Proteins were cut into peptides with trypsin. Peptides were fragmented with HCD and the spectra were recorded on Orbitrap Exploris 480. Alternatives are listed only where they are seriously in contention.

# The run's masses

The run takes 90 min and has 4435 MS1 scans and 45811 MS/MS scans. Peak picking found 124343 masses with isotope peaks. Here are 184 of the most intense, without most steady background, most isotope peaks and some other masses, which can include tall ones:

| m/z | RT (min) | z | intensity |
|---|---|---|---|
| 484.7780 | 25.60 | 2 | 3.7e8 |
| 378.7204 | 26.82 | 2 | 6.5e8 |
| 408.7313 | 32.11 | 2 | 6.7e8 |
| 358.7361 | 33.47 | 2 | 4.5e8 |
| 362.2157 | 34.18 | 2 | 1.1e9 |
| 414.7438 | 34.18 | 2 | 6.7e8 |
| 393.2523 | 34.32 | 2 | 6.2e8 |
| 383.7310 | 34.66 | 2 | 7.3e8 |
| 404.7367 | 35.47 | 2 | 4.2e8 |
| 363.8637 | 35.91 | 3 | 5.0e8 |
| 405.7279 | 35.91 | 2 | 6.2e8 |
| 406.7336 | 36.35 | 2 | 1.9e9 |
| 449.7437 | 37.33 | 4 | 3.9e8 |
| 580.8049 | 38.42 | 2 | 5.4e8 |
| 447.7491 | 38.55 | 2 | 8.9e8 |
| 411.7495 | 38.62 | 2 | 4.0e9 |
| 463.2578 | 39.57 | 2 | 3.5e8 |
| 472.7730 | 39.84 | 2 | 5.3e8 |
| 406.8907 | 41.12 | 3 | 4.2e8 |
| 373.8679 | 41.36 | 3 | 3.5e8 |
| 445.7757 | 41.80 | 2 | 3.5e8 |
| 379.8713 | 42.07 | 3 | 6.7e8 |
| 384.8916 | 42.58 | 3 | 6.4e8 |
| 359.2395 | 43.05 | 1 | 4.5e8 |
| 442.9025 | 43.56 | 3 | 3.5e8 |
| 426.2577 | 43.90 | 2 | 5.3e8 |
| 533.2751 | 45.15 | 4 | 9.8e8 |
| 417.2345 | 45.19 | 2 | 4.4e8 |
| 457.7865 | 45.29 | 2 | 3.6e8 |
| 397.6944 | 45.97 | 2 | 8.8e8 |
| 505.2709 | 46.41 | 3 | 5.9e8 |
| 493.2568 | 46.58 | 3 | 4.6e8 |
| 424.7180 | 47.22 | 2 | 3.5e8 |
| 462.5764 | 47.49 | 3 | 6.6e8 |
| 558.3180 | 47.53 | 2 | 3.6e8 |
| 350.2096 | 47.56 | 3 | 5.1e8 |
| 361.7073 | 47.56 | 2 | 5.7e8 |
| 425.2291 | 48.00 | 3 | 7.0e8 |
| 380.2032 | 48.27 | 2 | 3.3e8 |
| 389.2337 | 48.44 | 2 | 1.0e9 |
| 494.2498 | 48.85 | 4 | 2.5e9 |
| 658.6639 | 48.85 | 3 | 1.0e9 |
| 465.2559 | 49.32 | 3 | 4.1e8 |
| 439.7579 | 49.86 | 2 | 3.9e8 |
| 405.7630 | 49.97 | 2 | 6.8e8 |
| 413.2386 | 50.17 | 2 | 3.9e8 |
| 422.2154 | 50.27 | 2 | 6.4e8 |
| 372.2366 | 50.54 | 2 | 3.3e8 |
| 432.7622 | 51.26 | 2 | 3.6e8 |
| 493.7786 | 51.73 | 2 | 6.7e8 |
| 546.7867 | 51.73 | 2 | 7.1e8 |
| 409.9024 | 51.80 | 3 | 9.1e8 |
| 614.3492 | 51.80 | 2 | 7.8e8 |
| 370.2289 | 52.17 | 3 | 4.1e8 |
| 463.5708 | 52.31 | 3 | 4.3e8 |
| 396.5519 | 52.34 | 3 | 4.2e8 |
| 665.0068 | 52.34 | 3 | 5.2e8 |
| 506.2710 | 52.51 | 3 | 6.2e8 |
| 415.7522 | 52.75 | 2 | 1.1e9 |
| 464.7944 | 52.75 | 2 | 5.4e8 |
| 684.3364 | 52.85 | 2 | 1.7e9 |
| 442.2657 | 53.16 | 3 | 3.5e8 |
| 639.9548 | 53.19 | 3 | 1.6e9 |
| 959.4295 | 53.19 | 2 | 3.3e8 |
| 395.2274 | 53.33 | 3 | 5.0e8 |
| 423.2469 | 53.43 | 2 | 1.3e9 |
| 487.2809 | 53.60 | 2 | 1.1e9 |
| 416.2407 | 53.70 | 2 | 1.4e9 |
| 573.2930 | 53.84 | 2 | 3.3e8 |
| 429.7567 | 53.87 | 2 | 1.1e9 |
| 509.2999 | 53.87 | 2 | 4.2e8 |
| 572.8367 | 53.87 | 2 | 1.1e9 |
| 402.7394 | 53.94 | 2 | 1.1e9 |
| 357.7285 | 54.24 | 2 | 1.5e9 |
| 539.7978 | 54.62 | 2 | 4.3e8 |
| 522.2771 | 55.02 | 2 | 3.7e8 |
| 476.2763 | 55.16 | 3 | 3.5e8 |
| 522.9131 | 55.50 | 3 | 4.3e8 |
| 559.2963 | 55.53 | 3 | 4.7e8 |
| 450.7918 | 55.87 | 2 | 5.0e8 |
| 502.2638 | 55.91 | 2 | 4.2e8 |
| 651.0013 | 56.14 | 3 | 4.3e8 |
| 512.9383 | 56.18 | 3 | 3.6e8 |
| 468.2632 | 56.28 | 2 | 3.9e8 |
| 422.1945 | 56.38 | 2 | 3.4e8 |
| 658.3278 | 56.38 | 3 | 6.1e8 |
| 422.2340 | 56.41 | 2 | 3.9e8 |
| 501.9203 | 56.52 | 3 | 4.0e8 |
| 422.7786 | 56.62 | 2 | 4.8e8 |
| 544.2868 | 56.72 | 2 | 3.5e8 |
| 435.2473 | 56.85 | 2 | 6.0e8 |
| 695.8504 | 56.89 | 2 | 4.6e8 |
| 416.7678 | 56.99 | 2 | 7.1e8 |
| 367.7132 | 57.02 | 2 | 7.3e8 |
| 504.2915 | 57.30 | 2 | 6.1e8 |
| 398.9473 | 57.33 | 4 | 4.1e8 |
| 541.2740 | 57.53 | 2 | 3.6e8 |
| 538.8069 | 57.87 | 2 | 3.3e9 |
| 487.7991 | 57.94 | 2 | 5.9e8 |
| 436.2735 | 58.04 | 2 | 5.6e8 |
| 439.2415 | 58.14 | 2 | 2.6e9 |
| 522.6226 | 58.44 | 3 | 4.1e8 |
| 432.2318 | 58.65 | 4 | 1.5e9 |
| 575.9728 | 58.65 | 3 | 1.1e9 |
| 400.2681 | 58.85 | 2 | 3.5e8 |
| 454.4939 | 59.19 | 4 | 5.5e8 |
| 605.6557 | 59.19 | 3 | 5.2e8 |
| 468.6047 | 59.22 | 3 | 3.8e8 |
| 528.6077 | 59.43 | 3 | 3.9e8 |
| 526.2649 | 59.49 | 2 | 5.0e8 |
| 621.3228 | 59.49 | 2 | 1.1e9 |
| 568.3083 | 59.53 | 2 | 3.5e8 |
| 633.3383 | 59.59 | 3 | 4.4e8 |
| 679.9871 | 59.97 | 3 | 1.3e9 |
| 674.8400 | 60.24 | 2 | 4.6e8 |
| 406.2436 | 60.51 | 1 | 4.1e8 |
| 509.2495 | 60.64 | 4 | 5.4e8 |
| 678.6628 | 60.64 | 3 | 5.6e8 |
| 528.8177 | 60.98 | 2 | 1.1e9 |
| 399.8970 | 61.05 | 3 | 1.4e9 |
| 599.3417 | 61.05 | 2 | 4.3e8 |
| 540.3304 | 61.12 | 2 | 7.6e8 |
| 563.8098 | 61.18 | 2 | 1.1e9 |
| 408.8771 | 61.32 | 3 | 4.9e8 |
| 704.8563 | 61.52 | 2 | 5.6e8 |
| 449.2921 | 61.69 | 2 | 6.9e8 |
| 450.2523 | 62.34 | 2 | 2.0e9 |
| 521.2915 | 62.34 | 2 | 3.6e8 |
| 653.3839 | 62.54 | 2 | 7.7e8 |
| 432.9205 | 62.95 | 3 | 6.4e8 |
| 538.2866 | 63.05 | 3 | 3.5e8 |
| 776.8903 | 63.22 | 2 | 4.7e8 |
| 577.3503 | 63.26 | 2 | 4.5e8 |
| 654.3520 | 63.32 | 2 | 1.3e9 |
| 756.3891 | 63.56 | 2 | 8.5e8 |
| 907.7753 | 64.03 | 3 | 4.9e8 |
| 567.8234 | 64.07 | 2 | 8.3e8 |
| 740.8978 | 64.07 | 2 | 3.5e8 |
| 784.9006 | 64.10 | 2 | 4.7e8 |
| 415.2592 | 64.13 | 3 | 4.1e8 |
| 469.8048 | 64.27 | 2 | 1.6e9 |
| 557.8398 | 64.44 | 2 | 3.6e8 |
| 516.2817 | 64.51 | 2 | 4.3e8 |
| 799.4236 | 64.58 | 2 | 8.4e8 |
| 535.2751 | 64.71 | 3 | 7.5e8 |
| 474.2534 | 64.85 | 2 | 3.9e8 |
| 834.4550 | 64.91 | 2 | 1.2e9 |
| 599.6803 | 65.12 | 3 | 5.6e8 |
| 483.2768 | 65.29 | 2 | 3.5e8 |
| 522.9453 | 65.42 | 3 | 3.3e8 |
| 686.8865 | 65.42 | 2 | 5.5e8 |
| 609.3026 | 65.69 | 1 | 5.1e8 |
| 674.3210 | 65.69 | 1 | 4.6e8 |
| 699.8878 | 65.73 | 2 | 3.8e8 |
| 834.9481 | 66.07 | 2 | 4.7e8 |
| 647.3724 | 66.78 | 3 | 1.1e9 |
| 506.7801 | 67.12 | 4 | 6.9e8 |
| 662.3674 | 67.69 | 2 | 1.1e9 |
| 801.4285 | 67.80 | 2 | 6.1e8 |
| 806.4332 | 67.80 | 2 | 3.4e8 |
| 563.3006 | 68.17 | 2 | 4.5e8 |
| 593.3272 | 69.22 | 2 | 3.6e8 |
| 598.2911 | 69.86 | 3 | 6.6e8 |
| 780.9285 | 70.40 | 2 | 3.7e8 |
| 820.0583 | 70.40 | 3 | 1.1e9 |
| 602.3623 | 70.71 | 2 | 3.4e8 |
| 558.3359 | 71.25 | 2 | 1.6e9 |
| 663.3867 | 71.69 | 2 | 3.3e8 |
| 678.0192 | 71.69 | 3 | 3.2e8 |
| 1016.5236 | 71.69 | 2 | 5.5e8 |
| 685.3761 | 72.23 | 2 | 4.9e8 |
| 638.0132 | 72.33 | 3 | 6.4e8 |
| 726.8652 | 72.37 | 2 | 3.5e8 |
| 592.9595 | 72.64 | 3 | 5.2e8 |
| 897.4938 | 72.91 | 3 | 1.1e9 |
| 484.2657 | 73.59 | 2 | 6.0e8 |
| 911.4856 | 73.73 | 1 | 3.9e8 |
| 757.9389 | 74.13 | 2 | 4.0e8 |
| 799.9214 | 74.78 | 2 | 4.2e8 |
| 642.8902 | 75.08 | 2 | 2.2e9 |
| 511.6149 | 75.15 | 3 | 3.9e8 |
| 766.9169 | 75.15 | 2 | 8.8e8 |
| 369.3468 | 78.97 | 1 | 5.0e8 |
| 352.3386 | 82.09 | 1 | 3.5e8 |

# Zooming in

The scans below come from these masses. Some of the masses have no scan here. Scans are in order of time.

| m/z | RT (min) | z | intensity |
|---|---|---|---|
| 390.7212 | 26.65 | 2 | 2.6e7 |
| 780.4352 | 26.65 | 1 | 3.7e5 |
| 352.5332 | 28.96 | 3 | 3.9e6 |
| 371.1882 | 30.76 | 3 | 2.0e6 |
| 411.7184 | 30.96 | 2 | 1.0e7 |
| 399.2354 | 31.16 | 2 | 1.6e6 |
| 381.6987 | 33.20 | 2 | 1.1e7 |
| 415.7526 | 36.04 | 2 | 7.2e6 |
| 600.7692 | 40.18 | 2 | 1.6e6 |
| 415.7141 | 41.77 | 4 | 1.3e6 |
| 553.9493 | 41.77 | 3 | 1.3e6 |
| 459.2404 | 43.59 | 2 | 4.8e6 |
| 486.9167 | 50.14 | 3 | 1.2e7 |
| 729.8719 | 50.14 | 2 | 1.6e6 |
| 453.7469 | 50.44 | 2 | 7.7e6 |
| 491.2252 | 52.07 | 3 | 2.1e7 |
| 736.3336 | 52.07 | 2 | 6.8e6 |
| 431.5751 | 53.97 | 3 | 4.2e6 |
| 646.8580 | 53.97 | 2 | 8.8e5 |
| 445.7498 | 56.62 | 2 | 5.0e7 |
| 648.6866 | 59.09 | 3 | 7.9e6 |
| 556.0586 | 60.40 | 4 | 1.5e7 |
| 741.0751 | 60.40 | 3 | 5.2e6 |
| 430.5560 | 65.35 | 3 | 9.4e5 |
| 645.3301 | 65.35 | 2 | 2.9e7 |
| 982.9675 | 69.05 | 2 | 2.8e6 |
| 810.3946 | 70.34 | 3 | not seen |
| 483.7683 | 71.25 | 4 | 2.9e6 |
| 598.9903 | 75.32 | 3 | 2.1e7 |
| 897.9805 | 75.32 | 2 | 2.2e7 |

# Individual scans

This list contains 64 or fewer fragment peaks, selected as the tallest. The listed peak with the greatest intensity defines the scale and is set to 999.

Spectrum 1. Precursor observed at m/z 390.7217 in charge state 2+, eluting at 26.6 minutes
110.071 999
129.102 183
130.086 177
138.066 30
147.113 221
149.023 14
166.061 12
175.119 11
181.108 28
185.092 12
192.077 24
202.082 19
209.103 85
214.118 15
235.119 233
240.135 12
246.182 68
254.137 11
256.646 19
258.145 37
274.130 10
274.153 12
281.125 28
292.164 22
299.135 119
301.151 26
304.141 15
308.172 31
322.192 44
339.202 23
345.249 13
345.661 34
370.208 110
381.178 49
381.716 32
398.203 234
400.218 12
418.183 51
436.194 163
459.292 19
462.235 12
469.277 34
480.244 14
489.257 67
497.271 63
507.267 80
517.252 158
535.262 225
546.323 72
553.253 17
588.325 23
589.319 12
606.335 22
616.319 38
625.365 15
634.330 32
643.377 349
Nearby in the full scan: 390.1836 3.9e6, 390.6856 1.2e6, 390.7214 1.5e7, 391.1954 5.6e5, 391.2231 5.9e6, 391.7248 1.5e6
Call: HPSNVVK
Confidence: 99%
Assigned peaks:
  110.071 imm. H
  129.102 y1-H2O
  130.086 y1-NH3
  147.113 y1
  185.092 int. PS
  202.082 int. SN
  214.118 int. NV
  235.119 b2
  246.182 y2
  281.125 int. PSN-H2O
  299.135 int. PSN
  301.151 int. SNV
  304.141 b3-H2O
  322.192 y6 2+
  345.249 y3
  381.716 prec-H2O 2+
  398.203 int. PSNV
  400.218 int. SNVV
  418.183 b4-H2O
  436.194 b4
  459.292 y4
  497.271 int. PSNVV
  507.267 a5
  517.252 b5-H2O
  535.262 b5
  546.323 y5
  606.335 a6
  616.319 b6-H2O
  625.365 y6-H2O
  634.330 b6
  643.377 y6

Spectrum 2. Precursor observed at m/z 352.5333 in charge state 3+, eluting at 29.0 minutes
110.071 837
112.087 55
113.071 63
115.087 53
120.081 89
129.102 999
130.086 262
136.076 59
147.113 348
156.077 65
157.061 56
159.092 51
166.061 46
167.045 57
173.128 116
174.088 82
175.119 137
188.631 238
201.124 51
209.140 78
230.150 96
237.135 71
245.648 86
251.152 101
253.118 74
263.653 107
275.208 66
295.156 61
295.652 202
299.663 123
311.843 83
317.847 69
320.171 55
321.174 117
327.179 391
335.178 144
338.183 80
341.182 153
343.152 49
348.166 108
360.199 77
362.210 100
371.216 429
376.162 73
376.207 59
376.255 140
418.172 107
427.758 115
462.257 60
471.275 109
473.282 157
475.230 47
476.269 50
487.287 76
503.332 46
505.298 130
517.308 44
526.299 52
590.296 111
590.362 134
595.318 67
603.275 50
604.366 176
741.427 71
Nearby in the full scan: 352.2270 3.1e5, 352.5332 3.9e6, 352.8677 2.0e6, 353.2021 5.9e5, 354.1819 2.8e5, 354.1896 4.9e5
Call: NSLHVETKK
Confidence: 99%
Assigned peaks:
  110.071 imm. H
  129.102 y1-H2O
  130.086 y1-NH3
  147.113 y1
  174.088 a2
  188.631 y3 2+
  275.208 y2
  320.171 int. SLH-H2O
  338.183 int. SLH
  362.210 y6-H2O 2+
  371.216 y6 2+
  376.255 y3
  427.758 y7 2+
  471.275 y8 2+
  487.287 y4-H2O
  505.298 y4
  604.366 y5
  741.427 y6

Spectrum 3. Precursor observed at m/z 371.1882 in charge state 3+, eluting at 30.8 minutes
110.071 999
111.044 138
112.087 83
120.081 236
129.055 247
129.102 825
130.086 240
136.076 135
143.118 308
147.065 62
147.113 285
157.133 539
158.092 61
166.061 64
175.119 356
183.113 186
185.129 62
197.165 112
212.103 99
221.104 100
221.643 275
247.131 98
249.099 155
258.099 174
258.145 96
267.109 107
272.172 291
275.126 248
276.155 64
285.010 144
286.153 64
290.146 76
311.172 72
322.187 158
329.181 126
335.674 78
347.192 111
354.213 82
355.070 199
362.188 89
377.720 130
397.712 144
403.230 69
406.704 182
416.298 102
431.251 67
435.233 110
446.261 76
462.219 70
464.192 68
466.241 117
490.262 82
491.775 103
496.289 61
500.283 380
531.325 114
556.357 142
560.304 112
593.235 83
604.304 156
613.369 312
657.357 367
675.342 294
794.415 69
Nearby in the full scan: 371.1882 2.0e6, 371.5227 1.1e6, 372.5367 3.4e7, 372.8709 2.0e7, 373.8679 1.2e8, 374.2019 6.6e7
Call: AVEHANSIDR
Confidence: 99%
Assigned peaks:
  110.071 imm. H
  112.087 imm. R-NH3
  143.118 a2
  158.092 y1-NH3
  175.119 y1
  290.146 y2
  403.230 y3
  406.704 y7 2+
  462.219 y8-H2O 2+
  490.262 y4
  604.304 y5
  675.342 y6

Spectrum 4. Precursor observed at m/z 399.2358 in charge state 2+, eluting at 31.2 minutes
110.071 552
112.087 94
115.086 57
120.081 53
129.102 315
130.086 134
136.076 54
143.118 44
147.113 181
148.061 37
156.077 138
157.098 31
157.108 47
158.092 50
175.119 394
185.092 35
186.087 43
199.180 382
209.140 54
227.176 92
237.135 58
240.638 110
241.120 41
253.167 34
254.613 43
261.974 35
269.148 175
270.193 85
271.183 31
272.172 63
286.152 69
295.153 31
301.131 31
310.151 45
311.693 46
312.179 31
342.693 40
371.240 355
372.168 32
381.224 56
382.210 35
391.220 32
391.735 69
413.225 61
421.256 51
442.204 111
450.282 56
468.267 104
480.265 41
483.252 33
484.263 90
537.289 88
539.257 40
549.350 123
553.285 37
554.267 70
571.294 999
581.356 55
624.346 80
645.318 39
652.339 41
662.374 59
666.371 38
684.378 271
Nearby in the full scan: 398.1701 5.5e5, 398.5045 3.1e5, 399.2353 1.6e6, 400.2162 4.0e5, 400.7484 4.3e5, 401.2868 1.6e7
Call: ILSATHR
Confidence: 50%
Close rivals: IISATHR (prob. 50%)
The I/L forms fit the peaks equally well.
Assigned peaks for the leading candidate:
  110.071 imm. H
  112.087 imm. R-NH3
  157.108 y1-H2O
  158.092 y1-NH3
  175.119 y1
  199.180 a2
  227.176 b2
  286.152 y5 2+
  295.153 y2-NH3
  310.151 int. ATH
  312.179 y2
  342.693 y6 2+
  413.225 y3
  484.263 y4
  553.285 y5-H2O
  554.267 y5-NH3
  571.294 y5
  666.371 y6-H2O
  684.378 y6

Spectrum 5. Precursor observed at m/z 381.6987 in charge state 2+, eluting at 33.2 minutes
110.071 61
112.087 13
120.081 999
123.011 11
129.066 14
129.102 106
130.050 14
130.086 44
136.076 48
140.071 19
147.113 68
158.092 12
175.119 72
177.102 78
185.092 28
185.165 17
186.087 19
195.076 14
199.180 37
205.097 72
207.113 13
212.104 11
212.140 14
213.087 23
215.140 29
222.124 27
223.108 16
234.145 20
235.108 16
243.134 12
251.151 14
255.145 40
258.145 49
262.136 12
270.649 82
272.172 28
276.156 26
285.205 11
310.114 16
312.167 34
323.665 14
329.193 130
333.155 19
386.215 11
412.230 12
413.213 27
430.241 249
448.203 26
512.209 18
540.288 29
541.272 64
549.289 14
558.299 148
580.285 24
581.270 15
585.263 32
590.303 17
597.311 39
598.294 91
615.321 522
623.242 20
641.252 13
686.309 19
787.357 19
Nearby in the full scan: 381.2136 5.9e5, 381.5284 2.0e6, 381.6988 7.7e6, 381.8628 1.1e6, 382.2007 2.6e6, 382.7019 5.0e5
Call: FGQTGPR
Confidence: 99%
Assigned peaks:
  112.087 imm. R-NH3
  120.081 imm. F
  158.092 y1-NH3
  175.119 y1
  177.102 a2
  186.087 int. GQ
  205.097 b2
  207.113 y4-NH3 2+
  255.145 y2-NH3
  270.649 y5-H2O 2+
  272.172 y2
  312.167 y3-NH3
  329.193 y3
  333.155 b3
  412.230 y4-H2O
  413.213 y4-NH3
  430.241 y4
  540.288 y5-H2O
  541.272 y5-NH3
  558.299 y5
  597.311 y6-H2O
  598.294 y6-NH3
  615.321 y6
Likely also present: LLETTHGDEK (3+), giving y1 147.113, y2 276.156, y4 448.203, y5 585.263, y6 686.309, y7 787.357

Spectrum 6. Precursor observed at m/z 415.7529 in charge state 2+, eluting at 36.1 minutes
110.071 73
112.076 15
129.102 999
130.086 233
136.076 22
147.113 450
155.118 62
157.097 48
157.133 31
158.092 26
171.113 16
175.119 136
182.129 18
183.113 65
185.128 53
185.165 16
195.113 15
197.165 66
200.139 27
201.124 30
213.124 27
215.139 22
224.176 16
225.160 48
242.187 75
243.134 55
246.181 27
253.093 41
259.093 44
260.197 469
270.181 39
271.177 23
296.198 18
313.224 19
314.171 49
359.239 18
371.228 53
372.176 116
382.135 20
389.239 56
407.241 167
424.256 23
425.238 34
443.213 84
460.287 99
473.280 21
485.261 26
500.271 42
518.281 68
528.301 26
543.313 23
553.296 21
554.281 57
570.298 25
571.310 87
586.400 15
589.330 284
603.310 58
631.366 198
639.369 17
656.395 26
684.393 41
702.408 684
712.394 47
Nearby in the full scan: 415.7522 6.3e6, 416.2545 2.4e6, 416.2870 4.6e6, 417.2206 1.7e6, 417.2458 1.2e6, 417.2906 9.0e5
Call: KALEELK
Confidence: 85%
Close rivals: KAIEELK (prob. 15%)
The I/L forms fit the peaks equally well.
Assigned peaks for the leading candidate:
  129.102 y1-H2O
  130.086 y1-NH3
  147.113 y1
  157.133 int. AL-CO
  182.129 b2-H2O
  183.113 b2-NH3
  185.128 int. AL
  200.139 b2
  213.124 b4-NH3 2+
  215.139 int. LE-CO
  242.187 y2-H2O
  243.134 int. LE
  259.093 int. EE
  260.197 y2
  296.198 b3-NH3
  313.224 b3
  314.171 int. ALE
  371.228 y3-H2O
  372.176 int. LEE
  389.239 y3
  407.241 prec-NH3 2+
  424.256 b4-H2O
  425.238 b4-NH3
  443.213 int. ALEE
  485.261 int. LEEL
  500.271 y4-H2O
  518.281 y4
  543.313 a5
  553.296 b5-H2O
  554.281 b5-NH3
  571.310 b5
  631.366 y5
  656.395 a6
  684.393 b6
  702.408 y6

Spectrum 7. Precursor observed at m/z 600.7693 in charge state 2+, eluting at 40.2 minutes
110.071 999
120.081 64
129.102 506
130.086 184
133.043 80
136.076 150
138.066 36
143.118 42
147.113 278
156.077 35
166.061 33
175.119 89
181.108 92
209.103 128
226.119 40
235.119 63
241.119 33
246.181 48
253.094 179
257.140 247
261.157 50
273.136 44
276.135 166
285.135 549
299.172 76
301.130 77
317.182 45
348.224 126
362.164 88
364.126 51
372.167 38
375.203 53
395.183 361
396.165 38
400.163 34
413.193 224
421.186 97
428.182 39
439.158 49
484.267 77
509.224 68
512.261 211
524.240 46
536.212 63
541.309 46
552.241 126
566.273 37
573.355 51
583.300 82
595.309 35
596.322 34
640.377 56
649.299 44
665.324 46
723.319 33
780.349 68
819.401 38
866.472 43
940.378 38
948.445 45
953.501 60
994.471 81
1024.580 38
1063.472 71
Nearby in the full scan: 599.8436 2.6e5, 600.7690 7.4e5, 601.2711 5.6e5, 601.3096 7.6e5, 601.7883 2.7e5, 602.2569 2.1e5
Call: HDEGILDC(cam)NK
Confidence: 99%
Assigned peaks:
  110.071 imm. H
  129.102 y1-H2O
  130.086 y1-NH3
  133.043 imm. C(cam)
  147.113 y1
  253.094 b2
  261.157 y2
  364.126 b3-H2O
  421.186 y3
  439.158 b4
  536.212 y4
  552.241 b5
  649.299 y5
  665.324 b6
  780.349 b7
  819.401 y7
  940.378 b8
  948.445 y8
  1063.472 y9

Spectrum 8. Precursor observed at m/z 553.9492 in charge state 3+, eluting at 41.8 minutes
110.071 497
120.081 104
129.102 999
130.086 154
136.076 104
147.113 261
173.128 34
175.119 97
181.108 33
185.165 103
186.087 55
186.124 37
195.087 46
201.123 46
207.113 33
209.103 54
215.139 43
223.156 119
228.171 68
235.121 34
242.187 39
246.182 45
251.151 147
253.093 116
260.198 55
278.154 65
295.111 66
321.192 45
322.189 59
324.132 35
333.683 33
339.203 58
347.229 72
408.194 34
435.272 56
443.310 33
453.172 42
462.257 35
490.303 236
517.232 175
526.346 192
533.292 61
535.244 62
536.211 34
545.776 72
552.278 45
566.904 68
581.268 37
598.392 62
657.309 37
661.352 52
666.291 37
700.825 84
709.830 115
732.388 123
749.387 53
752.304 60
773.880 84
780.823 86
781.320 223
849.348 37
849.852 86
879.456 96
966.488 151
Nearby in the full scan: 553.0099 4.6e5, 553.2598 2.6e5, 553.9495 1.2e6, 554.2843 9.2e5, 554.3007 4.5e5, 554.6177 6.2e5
Call: LKEDAHSFAQADTVK
Confidence: 99%
Assigned peaks:
  110.071 imm. H
  120.081 imm. F
  129.102 y1-H2O
  130.086 y1-NH3
  147.113 y1
  228.171 y2-H2O
  235.121 b4-NH3 2+
  242.187 b2
  246.182 y2
  324.132 int. DAH
  347.229 y3
  453.172 int. EDAH
  462.257 y4
  533.292 y5
  552.278 y10 2+
  657.309 b12 2+
  661.352 y6
  700.825 y13-H2O 2+
  709.830 y13 2+
  732.388 y7
  773.880 y14 2+
  879.456 y8
  966.488 y9

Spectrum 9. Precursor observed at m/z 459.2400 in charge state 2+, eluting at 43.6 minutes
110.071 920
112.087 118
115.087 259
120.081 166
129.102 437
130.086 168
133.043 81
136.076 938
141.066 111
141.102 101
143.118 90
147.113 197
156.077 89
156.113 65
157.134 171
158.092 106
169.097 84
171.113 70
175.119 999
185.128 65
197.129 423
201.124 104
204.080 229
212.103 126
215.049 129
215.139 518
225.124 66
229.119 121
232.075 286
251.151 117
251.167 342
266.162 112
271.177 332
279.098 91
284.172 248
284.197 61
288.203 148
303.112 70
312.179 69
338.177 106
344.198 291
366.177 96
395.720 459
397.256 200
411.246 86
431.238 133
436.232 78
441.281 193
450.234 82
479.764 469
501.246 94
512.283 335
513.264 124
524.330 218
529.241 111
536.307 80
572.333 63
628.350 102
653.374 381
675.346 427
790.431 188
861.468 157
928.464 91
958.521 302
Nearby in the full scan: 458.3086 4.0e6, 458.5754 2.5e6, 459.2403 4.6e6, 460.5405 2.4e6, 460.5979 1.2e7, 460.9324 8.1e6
Call: ELYDLHK
Confidence: 98%
Assigned peaks:
  110.071 imm. H
  129.102 y1-H2O
  130.086 y1-NH3
  136.076 imm. Y
  147.113 y1
  215.139 a2
  225.124 b2-H2O
  266.162 y2-H2O
  284.172 y2
  338.177 y5 2+
  366.177 int. DLH
  397.256 y3
  450.234 prec-H2O 2+
  512.283 y4
  529.241 int. YDLH
  675.346 y5

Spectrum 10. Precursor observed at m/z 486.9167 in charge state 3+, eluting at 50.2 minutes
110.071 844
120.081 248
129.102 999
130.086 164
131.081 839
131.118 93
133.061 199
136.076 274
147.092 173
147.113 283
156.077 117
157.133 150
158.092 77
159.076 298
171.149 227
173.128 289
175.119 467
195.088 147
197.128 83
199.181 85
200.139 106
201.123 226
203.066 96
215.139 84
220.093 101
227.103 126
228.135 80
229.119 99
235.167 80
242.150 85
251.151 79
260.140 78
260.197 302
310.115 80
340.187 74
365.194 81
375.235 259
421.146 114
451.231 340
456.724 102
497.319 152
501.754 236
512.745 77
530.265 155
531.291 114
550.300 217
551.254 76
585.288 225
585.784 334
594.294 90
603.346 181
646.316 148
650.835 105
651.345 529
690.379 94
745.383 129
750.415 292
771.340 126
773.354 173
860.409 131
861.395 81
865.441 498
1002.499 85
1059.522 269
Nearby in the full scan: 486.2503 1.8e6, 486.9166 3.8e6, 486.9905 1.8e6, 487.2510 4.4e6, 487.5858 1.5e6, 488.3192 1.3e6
Call: SAIQGHDVTVFER
Confidence: 99%
Assigned peaks:
  110.071 imm. H
  120.081 imm. F
  131.081 a2
  158.092 y1-NH3
  159.076 b2
  173.128 int. VT-CO
  175.119 y1
  195.088 int. GH
  201.123 int. VT
  242.150 int. IQ
  310.115 int. GHD
  451.231 y3
  501.754 y8 2+
  530.265 y9 2+
  550.300 y4
  585.288 y10-H2O 2+
  585.784 y10-NH3 2+
  594.294 b6
  650.835 y11 2+
  651.345 y5
  750.415 y6
  865.441 y7
  1002.499 y8
  1059.522 y9

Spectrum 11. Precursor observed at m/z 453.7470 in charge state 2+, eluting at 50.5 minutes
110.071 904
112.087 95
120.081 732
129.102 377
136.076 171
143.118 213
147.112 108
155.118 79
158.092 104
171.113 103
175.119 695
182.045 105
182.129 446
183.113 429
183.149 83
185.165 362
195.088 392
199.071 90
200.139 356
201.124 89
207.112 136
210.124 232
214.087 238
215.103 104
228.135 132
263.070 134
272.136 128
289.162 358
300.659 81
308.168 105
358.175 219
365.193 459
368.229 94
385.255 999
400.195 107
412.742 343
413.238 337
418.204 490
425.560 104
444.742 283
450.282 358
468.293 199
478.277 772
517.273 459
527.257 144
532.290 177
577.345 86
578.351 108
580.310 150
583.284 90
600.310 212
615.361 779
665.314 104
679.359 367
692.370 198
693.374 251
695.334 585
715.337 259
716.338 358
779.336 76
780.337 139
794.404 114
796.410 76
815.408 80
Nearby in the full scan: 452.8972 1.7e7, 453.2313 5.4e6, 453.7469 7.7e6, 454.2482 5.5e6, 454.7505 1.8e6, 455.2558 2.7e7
Call: QVFM(ox)PIR
Confidence: 99%
Assigned peaks:
  112.087 imm. R-NH3
  120.081 imm. F
  158.092 y1-NH3
  175.119 y1
  200.139 a2
  210.124 b2-H2O
  228.135 b2
  358.175 b3-NH3
  368.229 y3-NH3
  385.255 y3
  444.742 prec-H2O 2+
  468.293 y4-CH4SO
  532.290 y4
  615.361 y5-CH4SO
  679.359 y5
Likely also present: HGIGIVDM(ox)VENR (3+), giving b2 195.088, y2 289.162, b4 365.193, y3 418.204, b5 478.277, y4 517.273, b6 577.345, b7 692.370, y6 779.336

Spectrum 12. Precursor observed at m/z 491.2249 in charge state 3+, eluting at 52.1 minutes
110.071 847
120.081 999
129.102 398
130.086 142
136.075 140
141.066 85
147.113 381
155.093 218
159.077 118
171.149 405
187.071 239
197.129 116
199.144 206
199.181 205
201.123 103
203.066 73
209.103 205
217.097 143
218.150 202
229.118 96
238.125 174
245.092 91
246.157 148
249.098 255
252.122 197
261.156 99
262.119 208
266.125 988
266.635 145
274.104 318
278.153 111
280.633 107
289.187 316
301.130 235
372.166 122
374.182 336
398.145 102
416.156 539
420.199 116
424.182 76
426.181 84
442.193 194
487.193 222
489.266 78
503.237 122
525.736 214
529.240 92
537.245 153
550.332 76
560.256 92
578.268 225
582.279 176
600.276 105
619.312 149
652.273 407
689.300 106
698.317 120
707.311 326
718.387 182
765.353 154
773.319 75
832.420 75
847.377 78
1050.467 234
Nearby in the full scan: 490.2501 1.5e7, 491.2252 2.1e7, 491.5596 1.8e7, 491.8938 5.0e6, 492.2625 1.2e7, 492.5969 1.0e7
Call: HQPGTGEIDYHAF
Confidence: 99%
Assigned peaks:
  110.071 imm. H
  120.081 imm. F
  136.075 imm. Y
  141.066 int. GT-H2O
  159.077 int. GT
  187.071 int. GE
  201.123 int. ID-CO
  209.103 int. HA
  229.118 int. ID
  249.098 b2-NH3
  252.122 b5-H2O 2+
  266.125 b2
  280.633 b6-H2O 2+
  301.130 int. YH
  372.166 int. YHA
  374.182 y3
  416.156 int. DYH
  420.199 b4
  442.193 int. PGTGE
  487.193 int. DYHA
  503.237 b5-H2O
  529.240 int. IDYH
  537.245 y4
  560.256 b6-H2O
  578.268 b6
  652.273 y5
  689.300 b7-H2O
  707.311 b7
  765.353 y6

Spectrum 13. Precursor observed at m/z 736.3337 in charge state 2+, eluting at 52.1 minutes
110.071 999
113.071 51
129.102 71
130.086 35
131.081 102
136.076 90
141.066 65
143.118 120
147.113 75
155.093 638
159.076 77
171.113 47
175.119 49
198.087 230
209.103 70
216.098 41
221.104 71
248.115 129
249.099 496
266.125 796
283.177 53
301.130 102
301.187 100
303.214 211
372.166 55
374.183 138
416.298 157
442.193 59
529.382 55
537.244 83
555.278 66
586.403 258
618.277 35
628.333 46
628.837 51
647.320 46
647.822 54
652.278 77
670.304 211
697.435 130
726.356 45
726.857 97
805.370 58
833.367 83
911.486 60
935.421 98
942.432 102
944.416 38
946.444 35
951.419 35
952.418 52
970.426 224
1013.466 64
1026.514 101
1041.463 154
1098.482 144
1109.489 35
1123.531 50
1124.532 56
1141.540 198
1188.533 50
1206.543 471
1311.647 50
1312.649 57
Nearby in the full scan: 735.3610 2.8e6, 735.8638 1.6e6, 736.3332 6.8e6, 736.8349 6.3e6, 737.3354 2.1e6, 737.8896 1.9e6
Same neutral mass as scan 12, at another charge and at about the same time. Recurring here: scan 12's b2, y3, y4 and y5.
Call: HQPGTGEIDYHAF
Confidence: 99%
Assigned peaks:
  110.071 imm. H
  131.081 int. GT-CO
  136.076 imm. Y
  141.066 int. GT-H2O
  159.076 int. GT
  198.087 int. GTG-H2O
  209.103 int. HA
  216.098 int. GTG
  248.115 b2-H2O
  249.099 b2-NH3
  266.125 b2
  301.130 int. YH
  372.166 int. YHA
  374.183 y3
  442.193 int. PGTGE
  537.244 y4
  555.278 int. PGTGEI
  618.277 b11 2+
  652.278 y5
  935.421 b9
  951.419 y8
  1098.482 b10
  1109.489 y10
  1188.533 y11-H2O
  1206.543 y11

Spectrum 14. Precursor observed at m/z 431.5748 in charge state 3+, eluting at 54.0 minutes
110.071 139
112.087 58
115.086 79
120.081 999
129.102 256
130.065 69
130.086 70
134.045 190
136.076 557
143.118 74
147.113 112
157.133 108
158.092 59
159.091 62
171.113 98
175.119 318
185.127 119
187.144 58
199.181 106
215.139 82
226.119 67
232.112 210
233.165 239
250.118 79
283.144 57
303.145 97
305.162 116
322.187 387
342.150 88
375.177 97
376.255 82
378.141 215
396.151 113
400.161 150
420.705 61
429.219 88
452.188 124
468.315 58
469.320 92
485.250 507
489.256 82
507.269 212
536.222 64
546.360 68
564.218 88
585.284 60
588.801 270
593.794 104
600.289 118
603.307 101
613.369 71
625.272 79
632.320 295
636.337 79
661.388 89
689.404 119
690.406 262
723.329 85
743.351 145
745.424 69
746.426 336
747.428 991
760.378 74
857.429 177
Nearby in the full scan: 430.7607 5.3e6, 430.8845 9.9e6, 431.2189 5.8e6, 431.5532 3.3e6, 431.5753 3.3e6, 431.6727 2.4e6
Call: FIEELDAVTKK
Confidence: 90%
Assigned peaks:
  120.081 imm. F
  129.102 y1-H2O
  130.086 y1-NH3
  147.113 y1
  233.165 a2
  376.255 y3
  546.360 y5
  661.388 y6

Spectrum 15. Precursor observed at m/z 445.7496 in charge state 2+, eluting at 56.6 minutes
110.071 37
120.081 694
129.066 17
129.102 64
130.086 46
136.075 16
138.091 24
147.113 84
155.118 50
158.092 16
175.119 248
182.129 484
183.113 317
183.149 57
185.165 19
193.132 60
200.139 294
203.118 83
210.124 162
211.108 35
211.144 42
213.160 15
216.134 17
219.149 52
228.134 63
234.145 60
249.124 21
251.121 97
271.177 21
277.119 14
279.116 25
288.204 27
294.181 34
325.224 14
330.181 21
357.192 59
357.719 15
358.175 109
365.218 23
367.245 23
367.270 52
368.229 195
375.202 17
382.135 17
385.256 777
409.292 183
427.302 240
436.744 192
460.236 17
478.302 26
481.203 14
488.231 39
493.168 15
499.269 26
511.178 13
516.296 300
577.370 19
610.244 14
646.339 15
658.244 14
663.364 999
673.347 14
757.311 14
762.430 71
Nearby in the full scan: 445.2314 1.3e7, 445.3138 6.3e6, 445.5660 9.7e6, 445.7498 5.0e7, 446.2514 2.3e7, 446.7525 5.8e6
Against scan 11, this peptide measures about 15.99 Da lighter. The peaks in common include that scan's b2, y1 and y3. Shifted by that mass: that scan's y4 to 516.296, y5 to 663.364.
Call: QVFMPIR
Confidence: 99%
Assigned peaks:
  120.081 imm. F
  158.092 y1-NH3
  175.119 y1
  183.149 int. PI-CO
  200.139 a2
  210.124 b2-H2O
  211.108 b2-NH3
  211.144 int. PI
  228.134 b2
  251.121 int. FM-CO
  271.177 y2-NH3
  279.116 int. FM
  288.204 y2
  357.192 b3-H2O
  358.175 b3-NH3
  367.245 y3-H2O
  368.229 y3-NH3
  375.202 b3
  385.256 y3
  436.744 prec-H2O 2+
  488.231 b4-H2O
  499.269 y4-NH3
  516.296 y4
  646.339 y5-NH3
  663.364 y5
  762.430 y6

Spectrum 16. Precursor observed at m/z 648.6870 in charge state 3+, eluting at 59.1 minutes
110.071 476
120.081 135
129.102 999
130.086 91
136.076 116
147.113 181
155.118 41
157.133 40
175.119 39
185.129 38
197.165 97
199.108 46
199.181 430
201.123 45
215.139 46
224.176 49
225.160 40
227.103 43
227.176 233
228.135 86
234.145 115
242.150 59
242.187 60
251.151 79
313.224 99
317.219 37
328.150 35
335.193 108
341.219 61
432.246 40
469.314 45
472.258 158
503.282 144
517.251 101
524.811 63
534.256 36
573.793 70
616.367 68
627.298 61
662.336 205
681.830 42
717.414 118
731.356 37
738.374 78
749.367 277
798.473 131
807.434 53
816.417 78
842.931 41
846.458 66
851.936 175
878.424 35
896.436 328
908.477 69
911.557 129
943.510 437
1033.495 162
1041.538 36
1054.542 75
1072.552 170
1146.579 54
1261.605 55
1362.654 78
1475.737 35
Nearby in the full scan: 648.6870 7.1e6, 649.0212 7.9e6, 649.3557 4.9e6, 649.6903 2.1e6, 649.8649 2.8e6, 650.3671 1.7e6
Call: KLAGVLTDLHFSPTETSK
Confidence: 99%
Assigned peaks:
  110.071 imm. H
  120.081 imm. F
  129.102 y1-H2O
  130.086 y1-NH3
  147.113 y1
  157.133 int. LA-CO
  185.129 int. LA
  199.108 int. PT
  215.139 int. LT
  224.176 b2-H2O
  225.160 b2-NH3
  228.135 int. AGV
  234.145 y2
  242.150 int. LAG
  242.187 b2
  251.151 int. LH
  313.224 b3
  328.150 int. PTE
  335.193 y3
  341.219 int. LAGV
  469.314 b5
  517.251 y9 2+
  524.811 b10 2+
  573.793 y10 2+
  662.336 y6
  681.830 y12 2+
  731.356 y7-H2O
  738.374 y13 2+
  749.367 y7
  798.473 b8
  816.417 y15 2+
  842.931 y16-H2O 2+
  851.936 y16 2+
  878.424 y8-H2O
  896.436 y8
  908.477 y17 2+
  911.557 b9
  1033.495 y9
  1146.579 y10
  1261.605 y11
  1362.654 y12
  1475.737 y13

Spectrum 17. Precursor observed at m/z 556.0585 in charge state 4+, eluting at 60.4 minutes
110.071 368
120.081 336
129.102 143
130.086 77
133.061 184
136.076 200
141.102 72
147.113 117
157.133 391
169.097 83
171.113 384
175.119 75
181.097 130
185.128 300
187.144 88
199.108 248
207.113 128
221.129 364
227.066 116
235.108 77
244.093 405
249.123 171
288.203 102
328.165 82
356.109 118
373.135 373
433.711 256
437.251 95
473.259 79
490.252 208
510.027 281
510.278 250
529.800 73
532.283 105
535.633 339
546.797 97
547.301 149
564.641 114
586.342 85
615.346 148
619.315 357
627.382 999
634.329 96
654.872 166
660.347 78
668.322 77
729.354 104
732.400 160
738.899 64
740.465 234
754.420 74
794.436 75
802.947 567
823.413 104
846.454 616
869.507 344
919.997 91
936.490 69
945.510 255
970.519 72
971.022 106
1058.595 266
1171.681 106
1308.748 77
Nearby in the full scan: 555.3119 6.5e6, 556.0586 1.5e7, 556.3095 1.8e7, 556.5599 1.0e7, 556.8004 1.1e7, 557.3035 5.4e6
Call: IAPTFSPAQHIIVNLSGRGDK
Confidence: 99%
Assigned peaks:
  110.071 imm. H
  120.081 imm. F
  129.102 y1-H2O
  130.086 y1-NH3
  141.102 int. AP-CO
  147.113 y1
  157.133 a2
  169.097 int. AP
  171.113 int. PT-CO
  181.097 int. PT-H2O
  185.128 b2
  199.108 int. PT
  207.113 y6 3+
  221.129 int. TF-CO
  235.108 int. FS
  249.123 int. TF
  473.259 y9 2+
  510.027 y19 4+
  510.278 y19 4+ M+1
  529.800 y10 2+
  532.283 y5
  535.633 y15 3+
  547.301 int. PAQHI
  564.641 y16 3+
  586.342 y11 2+
  619.315 y6
  654.872 y12 2+
  732.400 y7
  754.420 y14 2+
  794.436 y15-NH3 2+
  802.947 y15 2+
  919.997 y17 2+
  945.510 y9
  970.519 y18 2+
  971.022 y18 2+ M+1
  1058.595 y10
  1171.681 y11
  1308.748 y12
Likely also present: DQELPLEIR (2+), giving y1 175.119, b2 244.093, y2 288.203, b3 373.135, y5 627.382, y6 740.465, y7 869.507

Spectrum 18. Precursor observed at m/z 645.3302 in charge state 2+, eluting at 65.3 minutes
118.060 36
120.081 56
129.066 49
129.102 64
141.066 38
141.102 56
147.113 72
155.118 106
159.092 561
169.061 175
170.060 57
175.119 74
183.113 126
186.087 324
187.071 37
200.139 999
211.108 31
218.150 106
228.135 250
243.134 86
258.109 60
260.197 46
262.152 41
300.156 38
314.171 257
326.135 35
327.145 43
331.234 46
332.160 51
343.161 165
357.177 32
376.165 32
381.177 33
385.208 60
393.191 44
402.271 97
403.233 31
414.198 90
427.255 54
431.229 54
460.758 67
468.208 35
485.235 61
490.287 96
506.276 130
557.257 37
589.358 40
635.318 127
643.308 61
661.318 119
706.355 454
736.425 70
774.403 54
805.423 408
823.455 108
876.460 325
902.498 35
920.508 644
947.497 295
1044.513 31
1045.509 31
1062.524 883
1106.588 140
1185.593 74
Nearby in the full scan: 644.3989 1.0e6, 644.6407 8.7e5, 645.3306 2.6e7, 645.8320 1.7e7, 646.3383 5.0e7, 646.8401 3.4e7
Call: NIDAAVAEIMSR
Confidence: 99%
Assigned peaks:
  175.119 y1
  187.071 int. DA
  200.139 a2
  211.108 b2-NH3
  228.135 b2
  243.134 int. EI
  258.109 int. DAA
  262.152 y2
  300.156 int. IDA
  314.171 int. AEI
  326.135 b3-NH3
  343.161 b3
  357.177 int. DAAV
  376.165 y3-NH3
  393.191 y3
  414.198 b4
  468.208 b5-NH3
  485.235 b5
  506.276 y4
  635.318 y5
  706.355 y6
  805.423 y7
  876.460 y8
  947.497 y9
  1044.513 y10-H2O
  1045.509 y10-H2O M+1
  1062.524 y10

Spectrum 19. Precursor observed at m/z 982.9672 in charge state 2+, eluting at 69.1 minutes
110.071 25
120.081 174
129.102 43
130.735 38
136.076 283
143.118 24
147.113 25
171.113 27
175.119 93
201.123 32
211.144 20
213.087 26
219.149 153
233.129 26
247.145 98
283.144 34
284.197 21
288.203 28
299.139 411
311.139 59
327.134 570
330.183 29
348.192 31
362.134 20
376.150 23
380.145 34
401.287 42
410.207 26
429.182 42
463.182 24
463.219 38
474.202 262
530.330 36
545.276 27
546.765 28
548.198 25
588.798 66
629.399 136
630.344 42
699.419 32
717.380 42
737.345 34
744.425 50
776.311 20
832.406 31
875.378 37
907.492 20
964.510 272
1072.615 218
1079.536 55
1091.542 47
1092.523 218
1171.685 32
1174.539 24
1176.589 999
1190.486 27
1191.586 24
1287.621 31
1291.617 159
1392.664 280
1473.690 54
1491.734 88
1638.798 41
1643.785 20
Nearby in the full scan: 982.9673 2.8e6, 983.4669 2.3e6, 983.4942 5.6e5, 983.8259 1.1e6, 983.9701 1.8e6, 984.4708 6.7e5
Call: YYFVTDPDGYDVEIIR
Confidence: 99%
Assigned peaks:
  120.081 imm. F
  136.076 imm. Y
  175.119 y1
  201.123 int. VT
  213.087 int. DP
  219.149 int. FV-CO
  247.145 int. FV
  283.144 int. YF-CO
  288.203 y2
  299.139 a2
  311.139 int. YF
  327.134 b2
  330.183 int. FVT-H2O
  348.192 int. FVT
  401.287 y3
  410.207 int. YFV
  463.219 int. FVTD
  474.202 b3
  530.330 y4
  548.198 int. PDGYD
  588.798 y10 2+
  629.399 y5
  744.425 y6
  907.492 y7
  964.510 y8
  1079.536 y9
  1176.589 y10
  1291.617 y11
  1392.664 y12
  1491.734 y13
  1638.798 y14
Likely also present: GLITTDEGSHYLGEVALVPYDSPISNAK (3+), giving y1 147.113, b2 171.113, b3 284.197, y10 1091.542, b11 1174.539, b12 1287.621, b14 1473.690, b16 1643.785

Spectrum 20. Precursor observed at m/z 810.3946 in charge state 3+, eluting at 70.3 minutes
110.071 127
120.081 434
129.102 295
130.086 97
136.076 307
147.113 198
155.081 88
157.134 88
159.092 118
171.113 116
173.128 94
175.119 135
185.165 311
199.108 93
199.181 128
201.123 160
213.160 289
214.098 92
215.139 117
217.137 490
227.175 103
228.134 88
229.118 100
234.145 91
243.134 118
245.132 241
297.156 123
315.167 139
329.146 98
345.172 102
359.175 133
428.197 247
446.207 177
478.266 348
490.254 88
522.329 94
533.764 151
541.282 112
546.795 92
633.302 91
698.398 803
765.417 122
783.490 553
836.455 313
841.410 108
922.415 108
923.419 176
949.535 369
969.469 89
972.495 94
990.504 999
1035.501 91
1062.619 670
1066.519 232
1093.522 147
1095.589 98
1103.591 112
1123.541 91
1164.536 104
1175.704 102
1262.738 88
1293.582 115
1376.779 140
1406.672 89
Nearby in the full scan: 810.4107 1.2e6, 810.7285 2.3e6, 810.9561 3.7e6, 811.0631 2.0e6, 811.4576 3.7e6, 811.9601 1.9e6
Call: IVGFQEGIVDM(ox)TGPGADFTPFSK
Confidence: 90%
Assigned peaks:
  120.081 imm. F
  129.102 y1-H2O
  130.086 y1-NH3
  147.113 y1
  185.165 a2
  213.160 b2
  234.145 y2
  478.266 y4
  533.764 y10 2+
  841.410 y7
  969.469 y9
  1066.519 y10
  1123.541 y11

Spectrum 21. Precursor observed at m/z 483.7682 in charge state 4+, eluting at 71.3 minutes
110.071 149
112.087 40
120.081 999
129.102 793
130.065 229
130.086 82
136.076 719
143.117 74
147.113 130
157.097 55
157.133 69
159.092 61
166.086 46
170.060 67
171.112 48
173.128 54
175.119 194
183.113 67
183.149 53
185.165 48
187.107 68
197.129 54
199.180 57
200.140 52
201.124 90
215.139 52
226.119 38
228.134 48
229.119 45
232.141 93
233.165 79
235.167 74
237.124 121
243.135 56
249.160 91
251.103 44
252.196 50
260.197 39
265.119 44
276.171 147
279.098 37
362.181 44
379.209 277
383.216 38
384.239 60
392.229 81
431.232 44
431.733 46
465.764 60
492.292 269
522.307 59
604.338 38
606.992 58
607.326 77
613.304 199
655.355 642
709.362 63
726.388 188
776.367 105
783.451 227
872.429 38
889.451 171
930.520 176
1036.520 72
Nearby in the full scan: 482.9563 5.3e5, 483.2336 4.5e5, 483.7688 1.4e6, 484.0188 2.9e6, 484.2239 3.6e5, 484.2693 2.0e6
Call: LNRINDYLFKYIFGR
Confidence: 99%
Assigned peaks:
  112.087 imm. R-NH3
  120.081 imm. F
  136.076 imm. Y
  175.119 y1
  200.140 a2
  228.134 b2
  232.141 y2
  249.160 b4 2+
  251.103 int. DY-CO
  276.171 int. FK
  279.098 int. DY
  362.181 y3-NH3
  379.209 y3
  384.239 b3
  392.229 y6 2+
  465.764 y7 2+
  492.292 y4
  522.307 y8 2+
  606.992 y14 3+
  607.326 y14 3+ M+1
  655.355 y5
  709.362 b6-NH3
  726.388 b6
  783.451 y6
  872.429 b7-NH3
  889.451 b7
  930.520 y7

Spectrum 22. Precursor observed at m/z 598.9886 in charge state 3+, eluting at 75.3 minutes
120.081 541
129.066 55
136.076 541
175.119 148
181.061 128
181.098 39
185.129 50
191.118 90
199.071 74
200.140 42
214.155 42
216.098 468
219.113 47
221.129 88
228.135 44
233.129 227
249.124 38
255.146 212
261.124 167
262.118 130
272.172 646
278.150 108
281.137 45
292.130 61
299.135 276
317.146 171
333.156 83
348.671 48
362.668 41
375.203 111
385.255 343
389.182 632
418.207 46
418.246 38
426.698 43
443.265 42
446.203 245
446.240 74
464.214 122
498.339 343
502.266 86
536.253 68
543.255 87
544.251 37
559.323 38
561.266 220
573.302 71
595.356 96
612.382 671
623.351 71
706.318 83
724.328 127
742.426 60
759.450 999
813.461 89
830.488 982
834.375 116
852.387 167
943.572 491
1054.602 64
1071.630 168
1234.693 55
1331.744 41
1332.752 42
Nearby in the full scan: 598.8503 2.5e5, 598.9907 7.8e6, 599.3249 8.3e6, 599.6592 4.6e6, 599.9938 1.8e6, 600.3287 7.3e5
Call: SQTFPYQIAFNLIPR
Confidence: 99%
Assigned peaks:
  120.081 imm. F
  136.076 imm. Y
  175.119 y1
  185.129 int. IA
  191.118 int. AF-CO
  199.071 b2-NH3
  200.140 int. NL-CO
  216.098 b2
  219.113 int. AF
  221.129 int. TF-CO
  228.135 int. NL
  233.129 int. PY-CO
  249.124 int. TF
  255.146 y2-NH3
  261.124 int. PY
  262.118 int. FN
  272.172 y2
  292.130 int. YQ
  299.135 b3-H2O
  317.146 b3
  333.156 int. AFN
  375.203 int. FNL
  385.255 y3
  389.182 int. PYQ
  446.203 b4-H2O
  446.240 int. IAFN
  464.214 b4
  498.339 y4
  502.266 int. PYQI
  536.253 int. FPYQ
  543.255 b5-H2O
  561.266 b5
  573.302 int. PYQIA
  595.356 y5-NH3
  612.382 y5
  706.318 b6-H2O
  724.328 b6
  742.426 y6-NH3
  759.450 y6
  813.461 y7-NH3
  830.488 y7
  834.375 b7-H2O
  852.387 b7
  943.572 y8
  1054.602 y9-NH3
  1071.630 y9
  1234.693 y10
  1331.744 y11
  1332.752 y11 M+1

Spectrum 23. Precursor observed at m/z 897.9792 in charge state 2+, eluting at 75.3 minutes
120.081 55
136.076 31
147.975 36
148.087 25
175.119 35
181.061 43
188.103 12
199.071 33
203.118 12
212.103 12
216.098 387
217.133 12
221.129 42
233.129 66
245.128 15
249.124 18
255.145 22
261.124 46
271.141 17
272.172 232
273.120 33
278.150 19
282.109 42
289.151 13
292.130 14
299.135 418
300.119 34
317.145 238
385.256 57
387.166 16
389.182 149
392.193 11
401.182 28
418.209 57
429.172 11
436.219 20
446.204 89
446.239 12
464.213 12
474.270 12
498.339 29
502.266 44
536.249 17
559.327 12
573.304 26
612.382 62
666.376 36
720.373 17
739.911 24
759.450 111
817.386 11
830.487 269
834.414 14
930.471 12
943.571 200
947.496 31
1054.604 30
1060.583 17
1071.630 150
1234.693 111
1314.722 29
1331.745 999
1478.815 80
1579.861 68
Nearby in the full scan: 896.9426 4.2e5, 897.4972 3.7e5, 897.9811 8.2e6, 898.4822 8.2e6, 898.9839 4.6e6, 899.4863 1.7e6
Same neutral mass as scan 22, at another charge and at about the same time. Shared peaks include that scan's y4, y5, y6, y7, y8, y9, y10 and y11.
Call: SQTFPYQIAFNLIPR
Confidence: 99%
Assigned peaks:
  120.081 imm. F
  136.076 imm. Y
  175.119 y1
  188.103 a2
  199.071 b2-NH3
  216.098 b2
  217.133 int. FP-CO
  221.129 int. TF-CO
  233.129 int. PY-CO
  245.128 int. FP
  249.124 int. TF
  255.145 y2-NH3
  261.124 int. PY
  272.172 y2
  289.151 a3
  292.130 int. YQ
  299.135 b3-H2O
  300.119 b3-NH3
  317.145 b3
  385.256 y3
  389.182 int. PYQ
  436.219 a4
  446.204 b4-H2O
  446.239 int. IAFN
  464.213 b4
  498.339 y4
  502.266 int. PYQI
  536.249 int. FPYQ
  573.304 int. PYQIA
  612.382 y5
  666.376 y11 2+
  720.373 int. PYQIAF
  739.911 y12 2+
  759.450 y6
  830.487 y7
  943.571 y8
  1054.604 y9-NH3
  1071.630 y9
  1234.693 y10
  1314.722 y11-NH3
  1331.745 y11
  1478.815 y12
  1579.861 y13

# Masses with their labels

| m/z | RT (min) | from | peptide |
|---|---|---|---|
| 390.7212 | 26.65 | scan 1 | HPSNVVK |
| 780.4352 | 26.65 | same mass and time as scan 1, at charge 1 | HPSNVVK |
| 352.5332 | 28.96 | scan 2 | NSLHVETKK |
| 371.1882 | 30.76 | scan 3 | AVEHANSIDR |
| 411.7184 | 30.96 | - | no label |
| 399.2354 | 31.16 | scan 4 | ILSATHR (I or L uncertain) |
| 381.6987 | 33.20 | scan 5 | FGQTGPR |
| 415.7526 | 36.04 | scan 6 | KALEELK |
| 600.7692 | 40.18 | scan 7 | HDEGILDC(cam)NK |
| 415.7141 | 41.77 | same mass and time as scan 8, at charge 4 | LKEDAHSFAQADTVK |
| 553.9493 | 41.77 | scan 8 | LKEDAHSFAQADTVK |
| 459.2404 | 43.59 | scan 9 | ELYDLHK |
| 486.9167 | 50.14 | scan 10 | SAIQGHDVTVFER |
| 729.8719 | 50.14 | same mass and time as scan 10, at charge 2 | SAIQGHDVTVFER |
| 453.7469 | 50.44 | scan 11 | QVFM(ox)PIR |
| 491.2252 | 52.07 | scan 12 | HQPGTGEIDYHAF |
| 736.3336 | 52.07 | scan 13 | HQPGTGEIDYHAF |
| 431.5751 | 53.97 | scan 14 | FIEELDAVTKK |
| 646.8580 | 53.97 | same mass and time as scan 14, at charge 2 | FIEELDAVTKK |
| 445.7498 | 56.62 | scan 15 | QVFMPIR |
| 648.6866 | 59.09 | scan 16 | KLAGVLTDLHFSPTETSK |
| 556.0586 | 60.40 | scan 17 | IAPTFSPAQHIIVNLSGRGDK |
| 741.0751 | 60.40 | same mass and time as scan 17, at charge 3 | IAPTFSPAQHIIVNLSGRGDK |
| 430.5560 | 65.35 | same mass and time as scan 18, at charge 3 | NIDAAVAEIMSR |
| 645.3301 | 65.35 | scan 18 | NIDAAVAEIMSR |
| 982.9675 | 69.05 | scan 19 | YYFVTDPDGYDVEIIR |
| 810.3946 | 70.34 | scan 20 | IVGFQEGIVDM(ox)TGPGADFTPFSK |
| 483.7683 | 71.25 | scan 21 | LNRINDYLFKYIFGR |
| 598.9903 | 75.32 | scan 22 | SQTFPYQIAFNLIPR |
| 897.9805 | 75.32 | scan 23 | SQTFPYQIAFNLIPR |